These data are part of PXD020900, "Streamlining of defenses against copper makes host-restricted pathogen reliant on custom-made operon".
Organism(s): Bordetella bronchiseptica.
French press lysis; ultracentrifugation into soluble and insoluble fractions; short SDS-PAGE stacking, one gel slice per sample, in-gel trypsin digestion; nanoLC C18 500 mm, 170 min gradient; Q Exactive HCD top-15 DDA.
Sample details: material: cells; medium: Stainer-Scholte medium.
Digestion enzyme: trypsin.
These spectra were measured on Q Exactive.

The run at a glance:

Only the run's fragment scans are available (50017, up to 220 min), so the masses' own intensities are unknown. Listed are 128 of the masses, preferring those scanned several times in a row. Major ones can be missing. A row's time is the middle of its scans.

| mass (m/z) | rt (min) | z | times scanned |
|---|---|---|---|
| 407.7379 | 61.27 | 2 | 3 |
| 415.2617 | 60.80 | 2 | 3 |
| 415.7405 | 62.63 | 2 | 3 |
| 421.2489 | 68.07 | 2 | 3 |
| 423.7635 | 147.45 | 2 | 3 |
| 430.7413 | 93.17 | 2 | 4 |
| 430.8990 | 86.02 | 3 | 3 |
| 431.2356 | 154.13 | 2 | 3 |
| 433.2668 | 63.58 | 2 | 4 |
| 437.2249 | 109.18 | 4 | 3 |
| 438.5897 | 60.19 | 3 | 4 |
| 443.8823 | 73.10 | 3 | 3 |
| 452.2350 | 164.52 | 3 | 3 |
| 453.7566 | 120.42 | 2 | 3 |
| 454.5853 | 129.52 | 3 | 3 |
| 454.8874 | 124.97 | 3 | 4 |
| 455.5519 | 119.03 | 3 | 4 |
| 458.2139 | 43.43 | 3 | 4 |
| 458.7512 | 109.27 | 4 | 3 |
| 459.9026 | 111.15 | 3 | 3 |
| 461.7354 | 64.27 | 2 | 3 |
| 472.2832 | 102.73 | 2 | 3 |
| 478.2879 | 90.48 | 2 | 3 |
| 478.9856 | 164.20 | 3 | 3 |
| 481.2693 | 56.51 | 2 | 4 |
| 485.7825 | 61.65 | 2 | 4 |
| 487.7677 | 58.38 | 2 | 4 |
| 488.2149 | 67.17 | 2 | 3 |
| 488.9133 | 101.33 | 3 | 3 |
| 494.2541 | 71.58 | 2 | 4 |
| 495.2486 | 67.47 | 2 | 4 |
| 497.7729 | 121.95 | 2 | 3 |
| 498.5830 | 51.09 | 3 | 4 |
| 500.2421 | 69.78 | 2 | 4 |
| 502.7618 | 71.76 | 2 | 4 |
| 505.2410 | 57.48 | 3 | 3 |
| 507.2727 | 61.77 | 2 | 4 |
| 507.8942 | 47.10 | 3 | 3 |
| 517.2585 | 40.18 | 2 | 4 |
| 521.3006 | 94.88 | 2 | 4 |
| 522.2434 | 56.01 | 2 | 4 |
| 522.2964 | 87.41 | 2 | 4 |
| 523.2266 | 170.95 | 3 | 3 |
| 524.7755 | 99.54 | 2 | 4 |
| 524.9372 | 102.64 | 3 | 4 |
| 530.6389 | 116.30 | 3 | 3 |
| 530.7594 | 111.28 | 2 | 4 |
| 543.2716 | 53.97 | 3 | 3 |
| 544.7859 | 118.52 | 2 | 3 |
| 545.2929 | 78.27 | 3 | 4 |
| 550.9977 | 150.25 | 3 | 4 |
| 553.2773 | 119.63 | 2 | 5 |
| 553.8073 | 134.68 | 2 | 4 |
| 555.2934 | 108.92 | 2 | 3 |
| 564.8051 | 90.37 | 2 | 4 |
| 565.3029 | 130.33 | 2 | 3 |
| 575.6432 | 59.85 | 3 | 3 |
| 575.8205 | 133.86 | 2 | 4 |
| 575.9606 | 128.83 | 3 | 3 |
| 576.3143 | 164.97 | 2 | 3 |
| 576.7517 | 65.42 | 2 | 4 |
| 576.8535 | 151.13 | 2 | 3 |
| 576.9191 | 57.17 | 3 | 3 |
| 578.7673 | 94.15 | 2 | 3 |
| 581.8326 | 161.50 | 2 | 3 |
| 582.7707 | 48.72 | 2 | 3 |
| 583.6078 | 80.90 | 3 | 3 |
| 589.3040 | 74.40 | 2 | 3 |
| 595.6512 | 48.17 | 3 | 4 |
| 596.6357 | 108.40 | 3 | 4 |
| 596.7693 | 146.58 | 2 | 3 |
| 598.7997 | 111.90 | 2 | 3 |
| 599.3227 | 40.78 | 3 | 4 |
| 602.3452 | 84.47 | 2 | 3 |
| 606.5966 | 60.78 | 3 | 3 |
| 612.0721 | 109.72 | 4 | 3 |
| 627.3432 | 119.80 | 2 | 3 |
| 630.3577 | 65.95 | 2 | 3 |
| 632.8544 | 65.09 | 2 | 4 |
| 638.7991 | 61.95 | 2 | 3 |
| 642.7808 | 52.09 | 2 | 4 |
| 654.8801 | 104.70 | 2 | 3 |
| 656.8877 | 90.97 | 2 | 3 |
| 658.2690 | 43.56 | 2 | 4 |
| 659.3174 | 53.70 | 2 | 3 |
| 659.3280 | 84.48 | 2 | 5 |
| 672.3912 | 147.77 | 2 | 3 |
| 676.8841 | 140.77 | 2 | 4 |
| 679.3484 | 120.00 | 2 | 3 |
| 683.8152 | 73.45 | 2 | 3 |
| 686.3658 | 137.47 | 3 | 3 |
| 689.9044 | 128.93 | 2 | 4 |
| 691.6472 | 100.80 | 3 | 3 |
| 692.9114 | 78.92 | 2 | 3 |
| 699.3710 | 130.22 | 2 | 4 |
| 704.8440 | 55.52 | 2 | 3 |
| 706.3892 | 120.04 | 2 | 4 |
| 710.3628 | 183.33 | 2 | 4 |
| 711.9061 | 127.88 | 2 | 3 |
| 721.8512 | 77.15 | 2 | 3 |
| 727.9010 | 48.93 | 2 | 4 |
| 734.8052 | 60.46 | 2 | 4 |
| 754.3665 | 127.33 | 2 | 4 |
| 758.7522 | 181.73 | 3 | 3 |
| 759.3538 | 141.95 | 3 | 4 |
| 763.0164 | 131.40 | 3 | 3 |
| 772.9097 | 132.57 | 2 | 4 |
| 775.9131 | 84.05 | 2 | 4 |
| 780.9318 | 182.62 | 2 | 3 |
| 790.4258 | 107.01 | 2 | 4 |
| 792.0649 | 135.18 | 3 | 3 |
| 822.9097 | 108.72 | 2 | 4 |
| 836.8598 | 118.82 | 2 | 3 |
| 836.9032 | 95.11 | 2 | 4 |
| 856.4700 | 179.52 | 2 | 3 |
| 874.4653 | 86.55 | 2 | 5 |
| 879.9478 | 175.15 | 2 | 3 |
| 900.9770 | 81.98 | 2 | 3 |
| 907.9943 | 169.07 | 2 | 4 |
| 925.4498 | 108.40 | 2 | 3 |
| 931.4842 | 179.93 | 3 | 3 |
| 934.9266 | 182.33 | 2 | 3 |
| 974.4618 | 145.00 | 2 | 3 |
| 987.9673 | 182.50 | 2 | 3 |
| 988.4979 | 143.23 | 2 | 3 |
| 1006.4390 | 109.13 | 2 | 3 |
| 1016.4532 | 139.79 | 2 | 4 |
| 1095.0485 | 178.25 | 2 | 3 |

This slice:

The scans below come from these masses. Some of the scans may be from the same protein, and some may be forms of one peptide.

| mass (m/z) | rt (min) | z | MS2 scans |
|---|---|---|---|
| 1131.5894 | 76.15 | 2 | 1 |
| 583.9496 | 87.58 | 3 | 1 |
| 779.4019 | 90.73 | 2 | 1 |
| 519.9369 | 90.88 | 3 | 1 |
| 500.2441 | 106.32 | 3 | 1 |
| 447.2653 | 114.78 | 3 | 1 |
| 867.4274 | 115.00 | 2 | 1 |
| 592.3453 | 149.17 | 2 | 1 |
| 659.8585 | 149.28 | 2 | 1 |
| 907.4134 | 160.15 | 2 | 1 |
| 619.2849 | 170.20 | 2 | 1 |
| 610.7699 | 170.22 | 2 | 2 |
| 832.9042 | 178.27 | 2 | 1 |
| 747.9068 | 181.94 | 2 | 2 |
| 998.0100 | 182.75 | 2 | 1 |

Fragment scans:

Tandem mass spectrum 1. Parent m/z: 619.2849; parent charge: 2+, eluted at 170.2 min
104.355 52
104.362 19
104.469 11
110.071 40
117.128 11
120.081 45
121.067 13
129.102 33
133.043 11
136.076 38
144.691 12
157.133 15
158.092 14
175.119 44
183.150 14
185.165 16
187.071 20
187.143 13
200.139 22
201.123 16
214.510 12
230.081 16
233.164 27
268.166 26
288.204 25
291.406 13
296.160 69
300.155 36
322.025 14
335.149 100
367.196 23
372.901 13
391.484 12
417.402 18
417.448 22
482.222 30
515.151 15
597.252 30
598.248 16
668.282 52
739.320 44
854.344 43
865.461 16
Matched peaks:
ion	m/z
y1	175.119
y2	335.149
y4	597.252
y5	668.282
y6	739.320
y7	854.344
y1-NH3	158.092
b3-NH3	296.160
b4-NH3	367.196
b5-NH3	482.222
AD internal	187.071
LAD internal	300.155
F immonium	120.081
C(cam) immonium	133.043
Hits:
1) QALADAAFDC(cam)R (very high, 99%)
From: 2-dehydropantoate 2-reductase (BB4975, A0A0H3LS54)

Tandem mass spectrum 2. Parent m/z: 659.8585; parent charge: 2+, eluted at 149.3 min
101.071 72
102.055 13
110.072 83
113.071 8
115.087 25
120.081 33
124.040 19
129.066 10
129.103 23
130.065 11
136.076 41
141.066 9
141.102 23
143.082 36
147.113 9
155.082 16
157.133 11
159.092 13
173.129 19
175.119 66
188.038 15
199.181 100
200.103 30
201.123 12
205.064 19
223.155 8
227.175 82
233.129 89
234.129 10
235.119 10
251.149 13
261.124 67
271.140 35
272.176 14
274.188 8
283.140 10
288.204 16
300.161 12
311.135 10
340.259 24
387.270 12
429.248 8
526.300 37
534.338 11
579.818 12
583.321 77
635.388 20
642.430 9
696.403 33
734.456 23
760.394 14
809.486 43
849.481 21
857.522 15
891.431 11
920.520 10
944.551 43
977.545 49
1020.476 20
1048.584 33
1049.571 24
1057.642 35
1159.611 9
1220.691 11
Matched peaks:
ion	m/z
y1	175.119
y2	274.188
y3	387.270
y4	534.338
y5	635.388
y6	734.456
y7	849.481
y8	920.520
y9	977.545
y10	1048.584
b2	143.082
b3	271.140
y11-NH3	1159.611
y11-H2O(2+)	579.818
a2	115.087
AGA internal	200.103
Q immonium	101.071
F immonium	120.081
Hits:
1) AAQAGADVTFLVR (very high, 99%)
From: 2-dehydropantoate 2-reductase (BB4975, A0A0H3LS54)

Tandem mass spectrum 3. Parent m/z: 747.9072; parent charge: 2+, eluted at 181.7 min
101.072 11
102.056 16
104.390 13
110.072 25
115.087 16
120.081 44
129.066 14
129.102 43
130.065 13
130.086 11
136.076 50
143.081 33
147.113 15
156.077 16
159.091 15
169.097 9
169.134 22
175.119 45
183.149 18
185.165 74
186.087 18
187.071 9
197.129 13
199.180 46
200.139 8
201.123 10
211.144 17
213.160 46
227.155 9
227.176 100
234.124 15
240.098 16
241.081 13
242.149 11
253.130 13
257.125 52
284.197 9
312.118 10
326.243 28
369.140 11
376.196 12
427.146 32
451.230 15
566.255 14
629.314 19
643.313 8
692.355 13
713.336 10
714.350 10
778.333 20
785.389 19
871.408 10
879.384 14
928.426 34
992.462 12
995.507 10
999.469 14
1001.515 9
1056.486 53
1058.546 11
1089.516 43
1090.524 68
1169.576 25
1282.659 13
Matched peaks:
ion	m/z
y1	175.119
y7	713.336
y9	871.408
y10	928.426
y11	999.469
y12	1056.486
y13	1169.576
b2	227.176
b3	326.243
a2	199.180
GAG internal	186.087
LGA internal	242.149
F immonium	120.081
Y immonium	136.076
Hits:
1) ILVLGAGGTGGYFGGR (very high, 99%)
From: 2-dehydropantoate 2-reductase (BB4975, A0A0H3LS54)
Probably mixed in: AANFPLTPDDFER (2+, m/z 746.86): b2 143.081, b3 257.125, y3 451.230, y4 566.255, y6 778.333, y7 879.384, y8 992.462, y9 1089.516

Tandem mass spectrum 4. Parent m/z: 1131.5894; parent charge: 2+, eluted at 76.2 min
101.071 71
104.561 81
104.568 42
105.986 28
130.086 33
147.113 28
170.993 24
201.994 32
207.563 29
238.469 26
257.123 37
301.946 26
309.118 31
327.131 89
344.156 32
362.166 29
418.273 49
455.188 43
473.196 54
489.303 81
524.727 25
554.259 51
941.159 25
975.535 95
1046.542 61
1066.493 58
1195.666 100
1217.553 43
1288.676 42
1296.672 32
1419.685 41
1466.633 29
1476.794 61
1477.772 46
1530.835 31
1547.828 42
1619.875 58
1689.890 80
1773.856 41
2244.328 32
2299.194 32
Matched peaks:
ion	m/z
y1	147.113
y5	489.303
y12	1195.666
y15	1476.794
y16	1547.828
y18	1689.890
b4	473.196
b11	1066.493
y1-NH3	130.086
b3-H2O	327.131
b4-H2O	455.188
b5-H2O	554.259
QQ internal	257.123
SQQ internal	344.156
Q immonium	101.071
Hits:
1) ESQQVAAASGHPVRPAADASALK isolated at M+1 (high, 90%)
From: 2-dehydropantoate 2-reductase (BB4975, A0A0H3LS54)

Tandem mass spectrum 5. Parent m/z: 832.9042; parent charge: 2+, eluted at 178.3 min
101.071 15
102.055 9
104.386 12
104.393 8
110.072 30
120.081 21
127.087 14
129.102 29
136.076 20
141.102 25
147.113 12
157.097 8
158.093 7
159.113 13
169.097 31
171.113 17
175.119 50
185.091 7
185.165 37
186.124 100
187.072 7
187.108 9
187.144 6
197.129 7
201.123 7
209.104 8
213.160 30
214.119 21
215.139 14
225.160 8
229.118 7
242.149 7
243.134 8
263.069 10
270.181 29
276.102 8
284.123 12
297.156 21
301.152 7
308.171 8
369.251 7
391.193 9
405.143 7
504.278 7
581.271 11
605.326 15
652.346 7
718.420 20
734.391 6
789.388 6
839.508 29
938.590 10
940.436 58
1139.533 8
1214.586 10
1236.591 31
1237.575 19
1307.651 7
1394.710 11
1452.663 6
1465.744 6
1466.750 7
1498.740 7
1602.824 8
Matched peaks:
ion	m/z
y1	175.119
y8	940.436
y10	1139.533
y11	1236.591
y13	1452.663
b2	213.160
y1-NH3	158.093
a2	185.165
DPA internal	284.123
PAQ internal	297.156
Q immonium	101.071
F immonium	120.081
Hits:
1) VLTDPAQPMTASMFR (moderate, 70%)
From: 2-dehydropantoate 2-reductase (BB4975, A0A0H3LS54), if the peptide is right
Probably mixed in: NVSDGIAHVHASFNNTIITITDR (3+, m/z 832.43): b2 214.119, b3 301.152, y3 391.193, y4 504.278, y5 605.326, y14 1602.824

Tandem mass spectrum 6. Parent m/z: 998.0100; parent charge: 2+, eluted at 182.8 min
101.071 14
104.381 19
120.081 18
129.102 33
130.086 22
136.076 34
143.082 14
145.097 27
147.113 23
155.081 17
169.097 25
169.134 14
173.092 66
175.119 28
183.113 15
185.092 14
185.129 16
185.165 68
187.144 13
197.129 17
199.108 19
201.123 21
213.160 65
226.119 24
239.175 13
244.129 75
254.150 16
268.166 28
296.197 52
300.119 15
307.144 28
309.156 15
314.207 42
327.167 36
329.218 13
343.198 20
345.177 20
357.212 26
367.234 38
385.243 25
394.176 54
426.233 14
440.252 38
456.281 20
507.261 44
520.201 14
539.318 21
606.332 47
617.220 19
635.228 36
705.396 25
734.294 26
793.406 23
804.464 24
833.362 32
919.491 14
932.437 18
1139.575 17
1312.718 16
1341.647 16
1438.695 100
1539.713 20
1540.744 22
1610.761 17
Matched peaks:
ion	m/z
y1	147.113
y2	307.144
y3	394.176
y4	507.261
y5	606.332
y6	705.396
y7	804.464
y8	919.491
y10	1139.575
y12	1341.647
y13	1438.695
y15	1610.761
b2	213.160
b3	314.207
b4	385.243
b5	456.281
y1-H2O	129.102
y1-NH3	130.086
b3-H2O	296.197
b4-H2O	367.234
b6-H2O	539.318
a2	185.165
AA internal	143.082
TA-CO internal	145.097
TA-H2O internal	155.081
TA internal	173.092
VT-H2O internal	183.113
PS internal	185.092
TP internal	199.108
VT internal	201.123
TAA-H2O internal	226.119
TAA internal	244.129
PSD internal	300.119
VTAA internal	343.198
TAAT internal	345.177
PSDGY internal	520.201
PSDGYD internal	635.228
Y immonium	136.076
Hits:
1) LVTAATPSDGYDVVVLSC(cam)K (very high, 99%)
From: 2-dehydropantoate 2-reductase (BB4975, A0A0H3LS54)

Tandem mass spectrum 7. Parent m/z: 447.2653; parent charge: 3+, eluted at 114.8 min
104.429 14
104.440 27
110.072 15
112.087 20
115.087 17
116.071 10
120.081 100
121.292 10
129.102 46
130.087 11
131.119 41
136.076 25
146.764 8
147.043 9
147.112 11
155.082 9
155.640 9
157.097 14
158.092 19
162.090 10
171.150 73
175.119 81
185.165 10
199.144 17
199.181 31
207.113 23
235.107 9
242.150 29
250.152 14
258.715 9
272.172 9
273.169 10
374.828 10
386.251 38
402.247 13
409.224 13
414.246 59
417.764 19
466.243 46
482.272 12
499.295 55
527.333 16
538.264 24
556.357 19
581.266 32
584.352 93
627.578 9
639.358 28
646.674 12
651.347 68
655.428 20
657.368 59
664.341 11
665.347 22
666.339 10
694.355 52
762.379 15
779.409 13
Matched peaks:
ion	m/z
y1	175.119
y3	402.247
y4	499.295
y4(2+)	250.152
y6	657.368
b4	414.246
b5	527.333
b6	584.352
y1-NH3	158.092
y4-NH3	482.272
y6-H2O	639.358
a3	273.169
a4	386.251
a6	556.357
R-NH3 immonium	112.087
Hits:
1) RGSLLGVGTPNLR (very high, 99%)
From: 2-dehydropantoate 2-reductase (BB4975, A0A0H3LS54)

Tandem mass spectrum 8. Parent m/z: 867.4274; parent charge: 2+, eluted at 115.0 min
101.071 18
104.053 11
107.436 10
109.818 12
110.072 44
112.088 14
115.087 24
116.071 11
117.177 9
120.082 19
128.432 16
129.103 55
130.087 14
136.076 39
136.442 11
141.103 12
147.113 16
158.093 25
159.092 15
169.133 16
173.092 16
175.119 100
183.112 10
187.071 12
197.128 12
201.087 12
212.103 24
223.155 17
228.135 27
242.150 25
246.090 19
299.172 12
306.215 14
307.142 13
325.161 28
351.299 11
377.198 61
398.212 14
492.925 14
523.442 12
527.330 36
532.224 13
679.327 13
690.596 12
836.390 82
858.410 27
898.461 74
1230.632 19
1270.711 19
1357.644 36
Matched peaks:
ion	m/z
y1	175.119
y3	377.198
y8	898.461
b3	325.161
b8	836.390
b13	1357.644
b13(2+)	679.327
y1-NH3	158.093
y5-NH3	532.224
precursor-H2O(2+)	858.410
PV-CO internal	169.133
EA-CO internal	173.092
AD internal	187.071
PV internal	197.128
EA internal	201.087
Q immonium	101.071
M immonium	104.053
H immonium	110.072
R-NH3 immonium	112.088
Hits:
1) (pyro)-QGRPVEADHIVGDMAR (high, 90%)
From: 2-dehydropantoate 2-reductase (BB4975, A0A0H3LS54)

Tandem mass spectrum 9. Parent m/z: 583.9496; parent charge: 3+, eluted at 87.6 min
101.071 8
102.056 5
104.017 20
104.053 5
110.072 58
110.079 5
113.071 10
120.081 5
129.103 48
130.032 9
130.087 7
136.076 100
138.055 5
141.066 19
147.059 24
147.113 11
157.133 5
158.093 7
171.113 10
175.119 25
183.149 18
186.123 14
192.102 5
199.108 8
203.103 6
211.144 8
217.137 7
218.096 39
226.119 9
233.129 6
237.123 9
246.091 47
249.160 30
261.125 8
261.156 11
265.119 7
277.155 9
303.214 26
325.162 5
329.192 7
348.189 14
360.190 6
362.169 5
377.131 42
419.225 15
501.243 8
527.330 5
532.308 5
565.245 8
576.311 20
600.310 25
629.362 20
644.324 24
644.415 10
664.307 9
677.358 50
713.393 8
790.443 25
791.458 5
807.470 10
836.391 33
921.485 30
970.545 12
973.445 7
Relative to scan 8, this peptide measures about 15.99 Da heavier. Shared peaks include that scan's b3, b8 and y1.
Matched peaks:
ion	m/z
y1	175.119
y5	565.245
y6	664.307
b3	325.162
b8	836.391
b9	973.445
y1-NH3	158.093
y3-CH4SO	329.192
y5-CH4SO	501.243
y6-CH4SO	600.310
y7-CH4SO	713.393
a2	141.066
Q immonium	101.071
E immonium	102.056
M immonium	104.053
H immonium	110.072
Hits:
1) (pyro)-QGRPVEADHIVGDM(ox)AR (high, 90%)
From: 2-dehydropantoate 2-reductase (BB4975, A0A0H3LS54)
Probably mixed in: IYTEGKGELQPIASNK (3+, m/z 583.31): y1 147.113, y2 261.156, b2 277.155, y3 348.189, y4 419.225, y5 532.308, y6 629.362

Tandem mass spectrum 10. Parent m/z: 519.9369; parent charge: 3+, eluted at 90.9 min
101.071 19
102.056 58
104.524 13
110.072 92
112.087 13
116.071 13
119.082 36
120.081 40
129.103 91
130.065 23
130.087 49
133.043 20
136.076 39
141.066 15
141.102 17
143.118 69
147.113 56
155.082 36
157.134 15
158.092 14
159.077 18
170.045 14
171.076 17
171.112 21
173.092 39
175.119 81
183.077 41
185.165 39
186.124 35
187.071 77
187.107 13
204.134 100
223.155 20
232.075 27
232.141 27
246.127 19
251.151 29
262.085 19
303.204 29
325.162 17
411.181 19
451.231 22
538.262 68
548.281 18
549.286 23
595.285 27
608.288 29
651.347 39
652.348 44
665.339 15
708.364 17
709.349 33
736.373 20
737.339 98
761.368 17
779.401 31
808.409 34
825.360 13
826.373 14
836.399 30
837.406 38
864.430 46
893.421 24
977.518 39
Matched peaks:
ion	m/z
y1	175.119
y5	665.339
y6	736.373
y7	864.430
y8	977.518
b2	171.112
y1-NH3	158.092
a2	143.118
precursor(2+)	779.401
C(cam)IH internal	411.181
Q immonium	101.071
H immonium	110.072
R-NH3 immonium	112.087
C(cam) immonium	133.043
Y immonium	136.076
Hits:
1) VAC(cam)IHLQAYQAQR (very high, 99%)
From: 2-dehydropantoate 2-reductase (BB4975, A0A0H3LS54)
Probably mixed in: EAGELSFER (2+, m/z 519.25): y3 451.231, y4 538.262, y5 651.347, y7 837.406

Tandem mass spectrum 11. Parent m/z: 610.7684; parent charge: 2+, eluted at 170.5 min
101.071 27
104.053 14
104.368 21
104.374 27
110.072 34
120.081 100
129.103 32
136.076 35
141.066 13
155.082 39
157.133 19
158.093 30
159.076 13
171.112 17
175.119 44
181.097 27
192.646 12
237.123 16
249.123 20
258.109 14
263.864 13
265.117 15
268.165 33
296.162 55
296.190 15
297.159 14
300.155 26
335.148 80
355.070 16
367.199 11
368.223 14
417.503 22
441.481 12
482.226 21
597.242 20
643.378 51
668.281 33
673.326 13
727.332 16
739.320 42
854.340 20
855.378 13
Relative to scan 1, the neutral mass is about 17.03 Da lighter. The peaks in common include scan 1's y1, y2, y4, y5, y6 and y7.
Matched peaks:
ion	m/z
y1	175.119
y2	335.148
y4	597.242
y5	668.281
y6	739.320
y7	854.340
b3	296.162
b4	367.199
b5	482.226
y1-NH3	158.093
a2	155.082
a3	268.165
ADA internal	258.109
LAD internal	300.155
Q immonium	101.071
F immonium	120.081
Hits:
1) (pyro)-QALADAAFDC(cam)R (high, 90%)
From: 2-dehydropantoate 2-reductase (BB4975, A0A0H3LS54)

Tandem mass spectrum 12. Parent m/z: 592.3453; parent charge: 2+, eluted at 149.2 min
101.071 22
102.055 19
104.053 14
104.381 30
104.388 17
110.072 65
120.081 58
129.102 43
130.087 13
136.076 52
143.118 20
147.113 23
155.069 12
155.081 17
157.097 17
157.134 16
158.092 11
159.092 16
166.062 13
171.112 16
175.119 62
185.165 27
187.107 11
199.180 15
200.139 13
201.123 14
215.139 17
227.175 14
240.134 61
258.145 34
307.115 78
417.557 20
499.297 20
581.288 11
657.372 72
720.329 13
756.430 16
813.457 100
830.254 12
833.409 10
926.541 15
Compared with scan 7, the neutral mass is about 156.10 Da lighter. The peaks in common include scan 7's y1, y4 and y6. Moved by the same mass: scan 7's b4 to 258.145 (b3 here).
Matched peaks:
ion	m/z
y1	175.119
y4	499.297
y6	657.372
y7	756.430
y8	813.457
y9	926.541
b3	258.145
y1-NH3	158.092
b3-H2O	240.134
Hits:
1) GSLLGVGTPNLR (very high, 99%)
From: 2-dehydropantoate 2-reductase (BB4975, A0A0H3LS54)

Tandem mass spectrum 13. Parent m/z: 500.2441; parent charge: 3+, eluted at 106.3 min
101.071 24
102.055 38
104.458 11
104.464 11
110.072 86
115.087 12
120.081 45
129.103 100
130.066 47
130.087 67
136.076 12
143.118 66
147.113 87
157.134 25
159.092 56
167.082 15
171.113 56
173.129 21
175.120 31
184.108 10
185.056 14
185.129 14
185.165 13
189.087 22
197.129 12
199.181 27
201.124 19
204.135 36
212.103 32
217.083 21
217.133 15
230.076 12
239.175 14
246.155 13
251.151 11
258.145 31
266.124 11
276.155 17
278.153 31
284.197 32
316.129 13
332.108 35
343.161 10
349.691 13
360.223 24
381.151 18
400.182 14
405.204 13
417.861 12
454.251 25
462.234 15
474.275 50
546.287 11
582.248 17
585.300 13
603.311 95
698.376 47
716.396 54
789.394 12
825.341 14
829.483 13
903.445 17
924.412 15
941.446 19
Matched peaks:
ion	m/z
y1	147.113
y2	276.155
y3	462.234
y7	941.446
b2	201.124
y1-H2O	129.103
y1-NH3	130.087
y2-H2O	258.145
y2-NH3(2+)	130.066
y7-NH3	924.412
a2	173.129
SED internal	332.108
QDV internal	343.161
HQD internal	381.151
Q immonium	101.071
E immonium	102.055
H immonium	110.072
W immonium	159.092
Hits:
1) LSEDIHQDVWEK (high, 90%)
From: 2-dehydropantoate 2-reductase (BB4975, A0A0H3LS54)

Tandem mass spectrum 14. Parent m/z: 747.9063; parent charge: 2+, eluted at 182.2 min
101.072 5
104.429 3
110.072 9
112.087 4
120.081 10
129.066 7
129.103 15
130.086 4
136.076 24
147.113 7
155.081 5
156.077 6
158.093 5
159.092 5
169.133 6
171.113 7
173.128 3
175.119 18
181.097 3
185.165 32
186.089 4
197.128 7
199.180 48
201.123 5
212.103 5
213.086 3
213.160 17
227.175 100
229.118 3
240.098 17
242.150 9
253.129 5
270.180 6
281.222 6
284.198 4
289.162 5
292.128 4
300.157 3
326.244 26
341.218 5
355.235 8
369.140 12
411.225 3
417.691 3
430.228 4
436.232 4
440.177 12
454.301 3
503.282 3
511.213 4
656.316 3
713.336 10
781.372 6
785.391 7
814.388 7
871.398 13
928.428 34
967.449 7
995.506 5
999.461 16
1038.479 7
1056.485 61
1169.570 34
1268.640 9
Same precursor as scan 3. The peaks in common include scan 3's b3, y1, y7, y9, y10, y11, y12 and y13.
Matched peaks:
ion	m/z
y1	175.119
y3	289.162
y4	436.232
y6	656.316
y7	713.336
y8	814.388
y9	871.398
y10	928.428
y11	999.461
y12	1056.485
y13	1169.570
y14	1268.640
b2	227.175
b3	326.244
y1-NH3	158.093
y12-H2O	1038.479
a2	199.180
GA-CO internal	101.072
GA internal	129.066
LG internal	171.113
LV-CO internal	185.165
GAG internal	186.089
LV internal	213.160
LGA internal	242.150
VLG internal	270.180
VLGA internal	341.218
R-NH3 immonium	112.087
F immonium	120.081
Y immonium	136.076
Hits:
1) ILVLGAGGTGGYFGGR (very high, 99%)
From: 2-dehydropantoate 2-reductase (BB4975, A0A0H3LS54)

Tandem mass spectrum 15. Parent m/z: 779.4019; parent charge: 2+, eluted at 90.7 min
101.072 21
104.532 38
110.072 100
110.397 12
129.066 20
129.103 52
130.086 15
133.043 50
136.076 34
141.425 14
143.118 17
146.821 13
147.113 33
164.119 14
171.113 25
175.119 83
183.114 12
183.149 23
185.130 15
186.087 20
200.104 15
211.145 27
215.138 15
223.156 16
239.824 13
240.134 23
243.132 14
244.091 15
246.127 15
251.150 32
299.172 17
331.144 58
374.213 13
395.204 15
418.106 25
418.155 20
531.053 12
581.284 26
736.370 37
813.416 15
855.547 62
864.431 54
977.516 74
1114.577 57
Same neutral mass as scan 10, in a different charge state and at about the same time. Shared peaks include that scan's b2, y1, y6, y7 and y8.
Matched peaks:
ion	m/z
y1	175.119
y3	374.213
y6	736.370
y7	864.431
y8	977.516
y9	1114.577
b2	171.113
b3	331.144
b5	581.284
a2	143.118
QA internal	200.104
IH-CO internal	223.156
IH internal	251.150
Q immonium	101.072
H immonium	110.072
C(cam) immonium	133.043
Y immonium	136.076
Hits:
1) VAC(cam)IHLQAYQAQR (very high, 99%)
From: 2-dehydropantoate 2-reductase (BB4975, A0A0H3LS54)

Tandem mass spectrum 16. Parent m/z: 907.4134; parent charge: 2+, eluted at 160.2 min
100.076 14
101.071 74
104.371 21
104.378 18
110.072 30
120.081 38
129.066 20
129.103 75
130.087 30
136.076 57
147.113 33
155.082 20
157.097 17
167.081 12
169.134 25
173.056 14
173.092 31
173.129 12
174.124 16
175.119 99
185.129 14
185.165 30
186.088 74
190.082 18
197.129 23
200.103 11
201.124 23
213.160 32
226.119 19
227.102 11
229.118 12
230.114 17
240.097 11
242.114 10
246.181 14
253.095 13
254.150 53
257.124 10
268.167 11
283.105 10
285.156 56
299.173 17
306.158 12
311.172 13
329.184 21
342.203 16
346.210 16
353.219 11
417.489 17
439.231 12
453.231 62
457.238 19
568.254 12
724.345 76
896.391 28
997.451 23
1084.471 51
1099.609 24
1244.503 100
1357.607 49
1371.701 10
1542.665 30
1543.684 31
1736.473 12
Matched peaks:
ion	m/z
y1	175.119
y2	306.158
y3	453.231
y4	568.254
y6	724.345
y8	896.391
y9	997.451
y10	1084.471
y11	1244.503
y14	1542.665
b2	173.092
b4	329.184
b5	457.238
b2-H2O	155.082
b3-H2O	254.150
b4-H2O	311.172
b5-H2O	439.231
VG-CO internal	129.103
VG internal	157.097
GD internal	173.056
TV-CO internal	173.129
GQ internal	186.088
TV internal	201.124
VGQ internal	285.156
GQI internal	299.173
Q immonium	101.071
F immonium	120.081
Hits:
1) ATVGQIC(cam)STGDGVDFMR (very high, 99%)
From: 2-dehydropantoate 2-reductase (BB4975, A0A0H3LS54)

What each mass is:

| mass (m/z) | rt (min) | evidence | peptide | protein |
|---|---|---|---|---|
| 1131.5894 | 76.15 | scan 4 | ESQQVAAASGHPVRPAADASALK isolated at M+1 | 2-dehydropantoate 2-reductase (A0A0H3LS54) |
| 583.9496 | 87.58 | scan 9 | (pyro)-QGRPVEADHIVGDM(ox)AR | 2-dehydropantoate 2-reductase (A0A0H3LS54) |
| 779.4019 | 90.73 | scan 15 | VAC(cam)IHLQAYQAQR | 2-dehydropantoate 2-reductase (A0A0H3LS54) |
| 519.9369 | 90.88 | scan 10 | VAC(cam)IHLQAYQAQR | 2-dehydropantoate 2-reductase (A0A0H3LS54) |
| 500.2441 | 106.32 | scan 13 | LSEDIHQDVWEK | 2-dehydropantoate 2-reductase (A0A0H3LS54) |
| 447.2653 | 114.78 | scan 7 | RGSLLGVGTPNLR | 2-dehydropantoate 2-reductase (A0A0H3LS54) |
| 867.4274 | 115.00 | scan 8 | (pyro)-QGRPVEADHIVGDMAR | 2-dehydropantoate 2-reductase (A0A0H3LS54) |
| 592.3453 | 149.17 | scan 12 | GSLLGVGTPNLR | 2-dehydropantoate 2-reductase (A0A0H3LS54) |
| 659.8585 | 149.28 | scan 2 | AAQAGADVTFLVR | 2-dehydropantoate 2-reductase (A0A0H3LS54) |
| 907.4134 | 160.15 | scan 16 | ATVGQIC(cam)STGDGVDFMR | 2-dehydropantoate 2-reductase (A0A0H3LS54) |
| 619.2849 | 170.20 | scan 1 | QALADAAFDC(cam)R | 2-dehydropantoate 2-reductase (A0A0H3LS54) |
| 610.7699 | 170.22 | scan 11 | (pyro)-QALADAAFDC(cam)R | 2-dehydropantoate 2-reductase (A0A0H3LS54) |
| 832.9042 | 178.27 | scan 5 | VLTDPAQPMTASMFR (uncertain) | 2-dehydropantoate 2-reductase (A0A0H3LS54), if the peptide is right |
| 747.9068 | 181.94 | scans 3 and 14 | ILVLGAGGTGGYFGGR | 2-dehydropantoate 2-reductase (A0A0H3LS54) |
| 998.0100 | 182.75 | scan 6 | LVTAATPSDGYDVVVLSC(cam)K | 2-dehydropantoate 2-reductase (A0A0H3LS54) |

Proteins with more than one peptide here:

- Scans 1, 2, 3, 4, 6, 7, 8, 9, 10, 11, 12, 13, 14, 15 and 16: 11 peptides of 2-dehydropantoate 2-reductase (BB4975, A0A0H3LS54). These scans cover residues 3-31, 58-76, 164-186, 202-218, 223-245 and 264-305 of its 309 residues. Scan 5 may belong here too.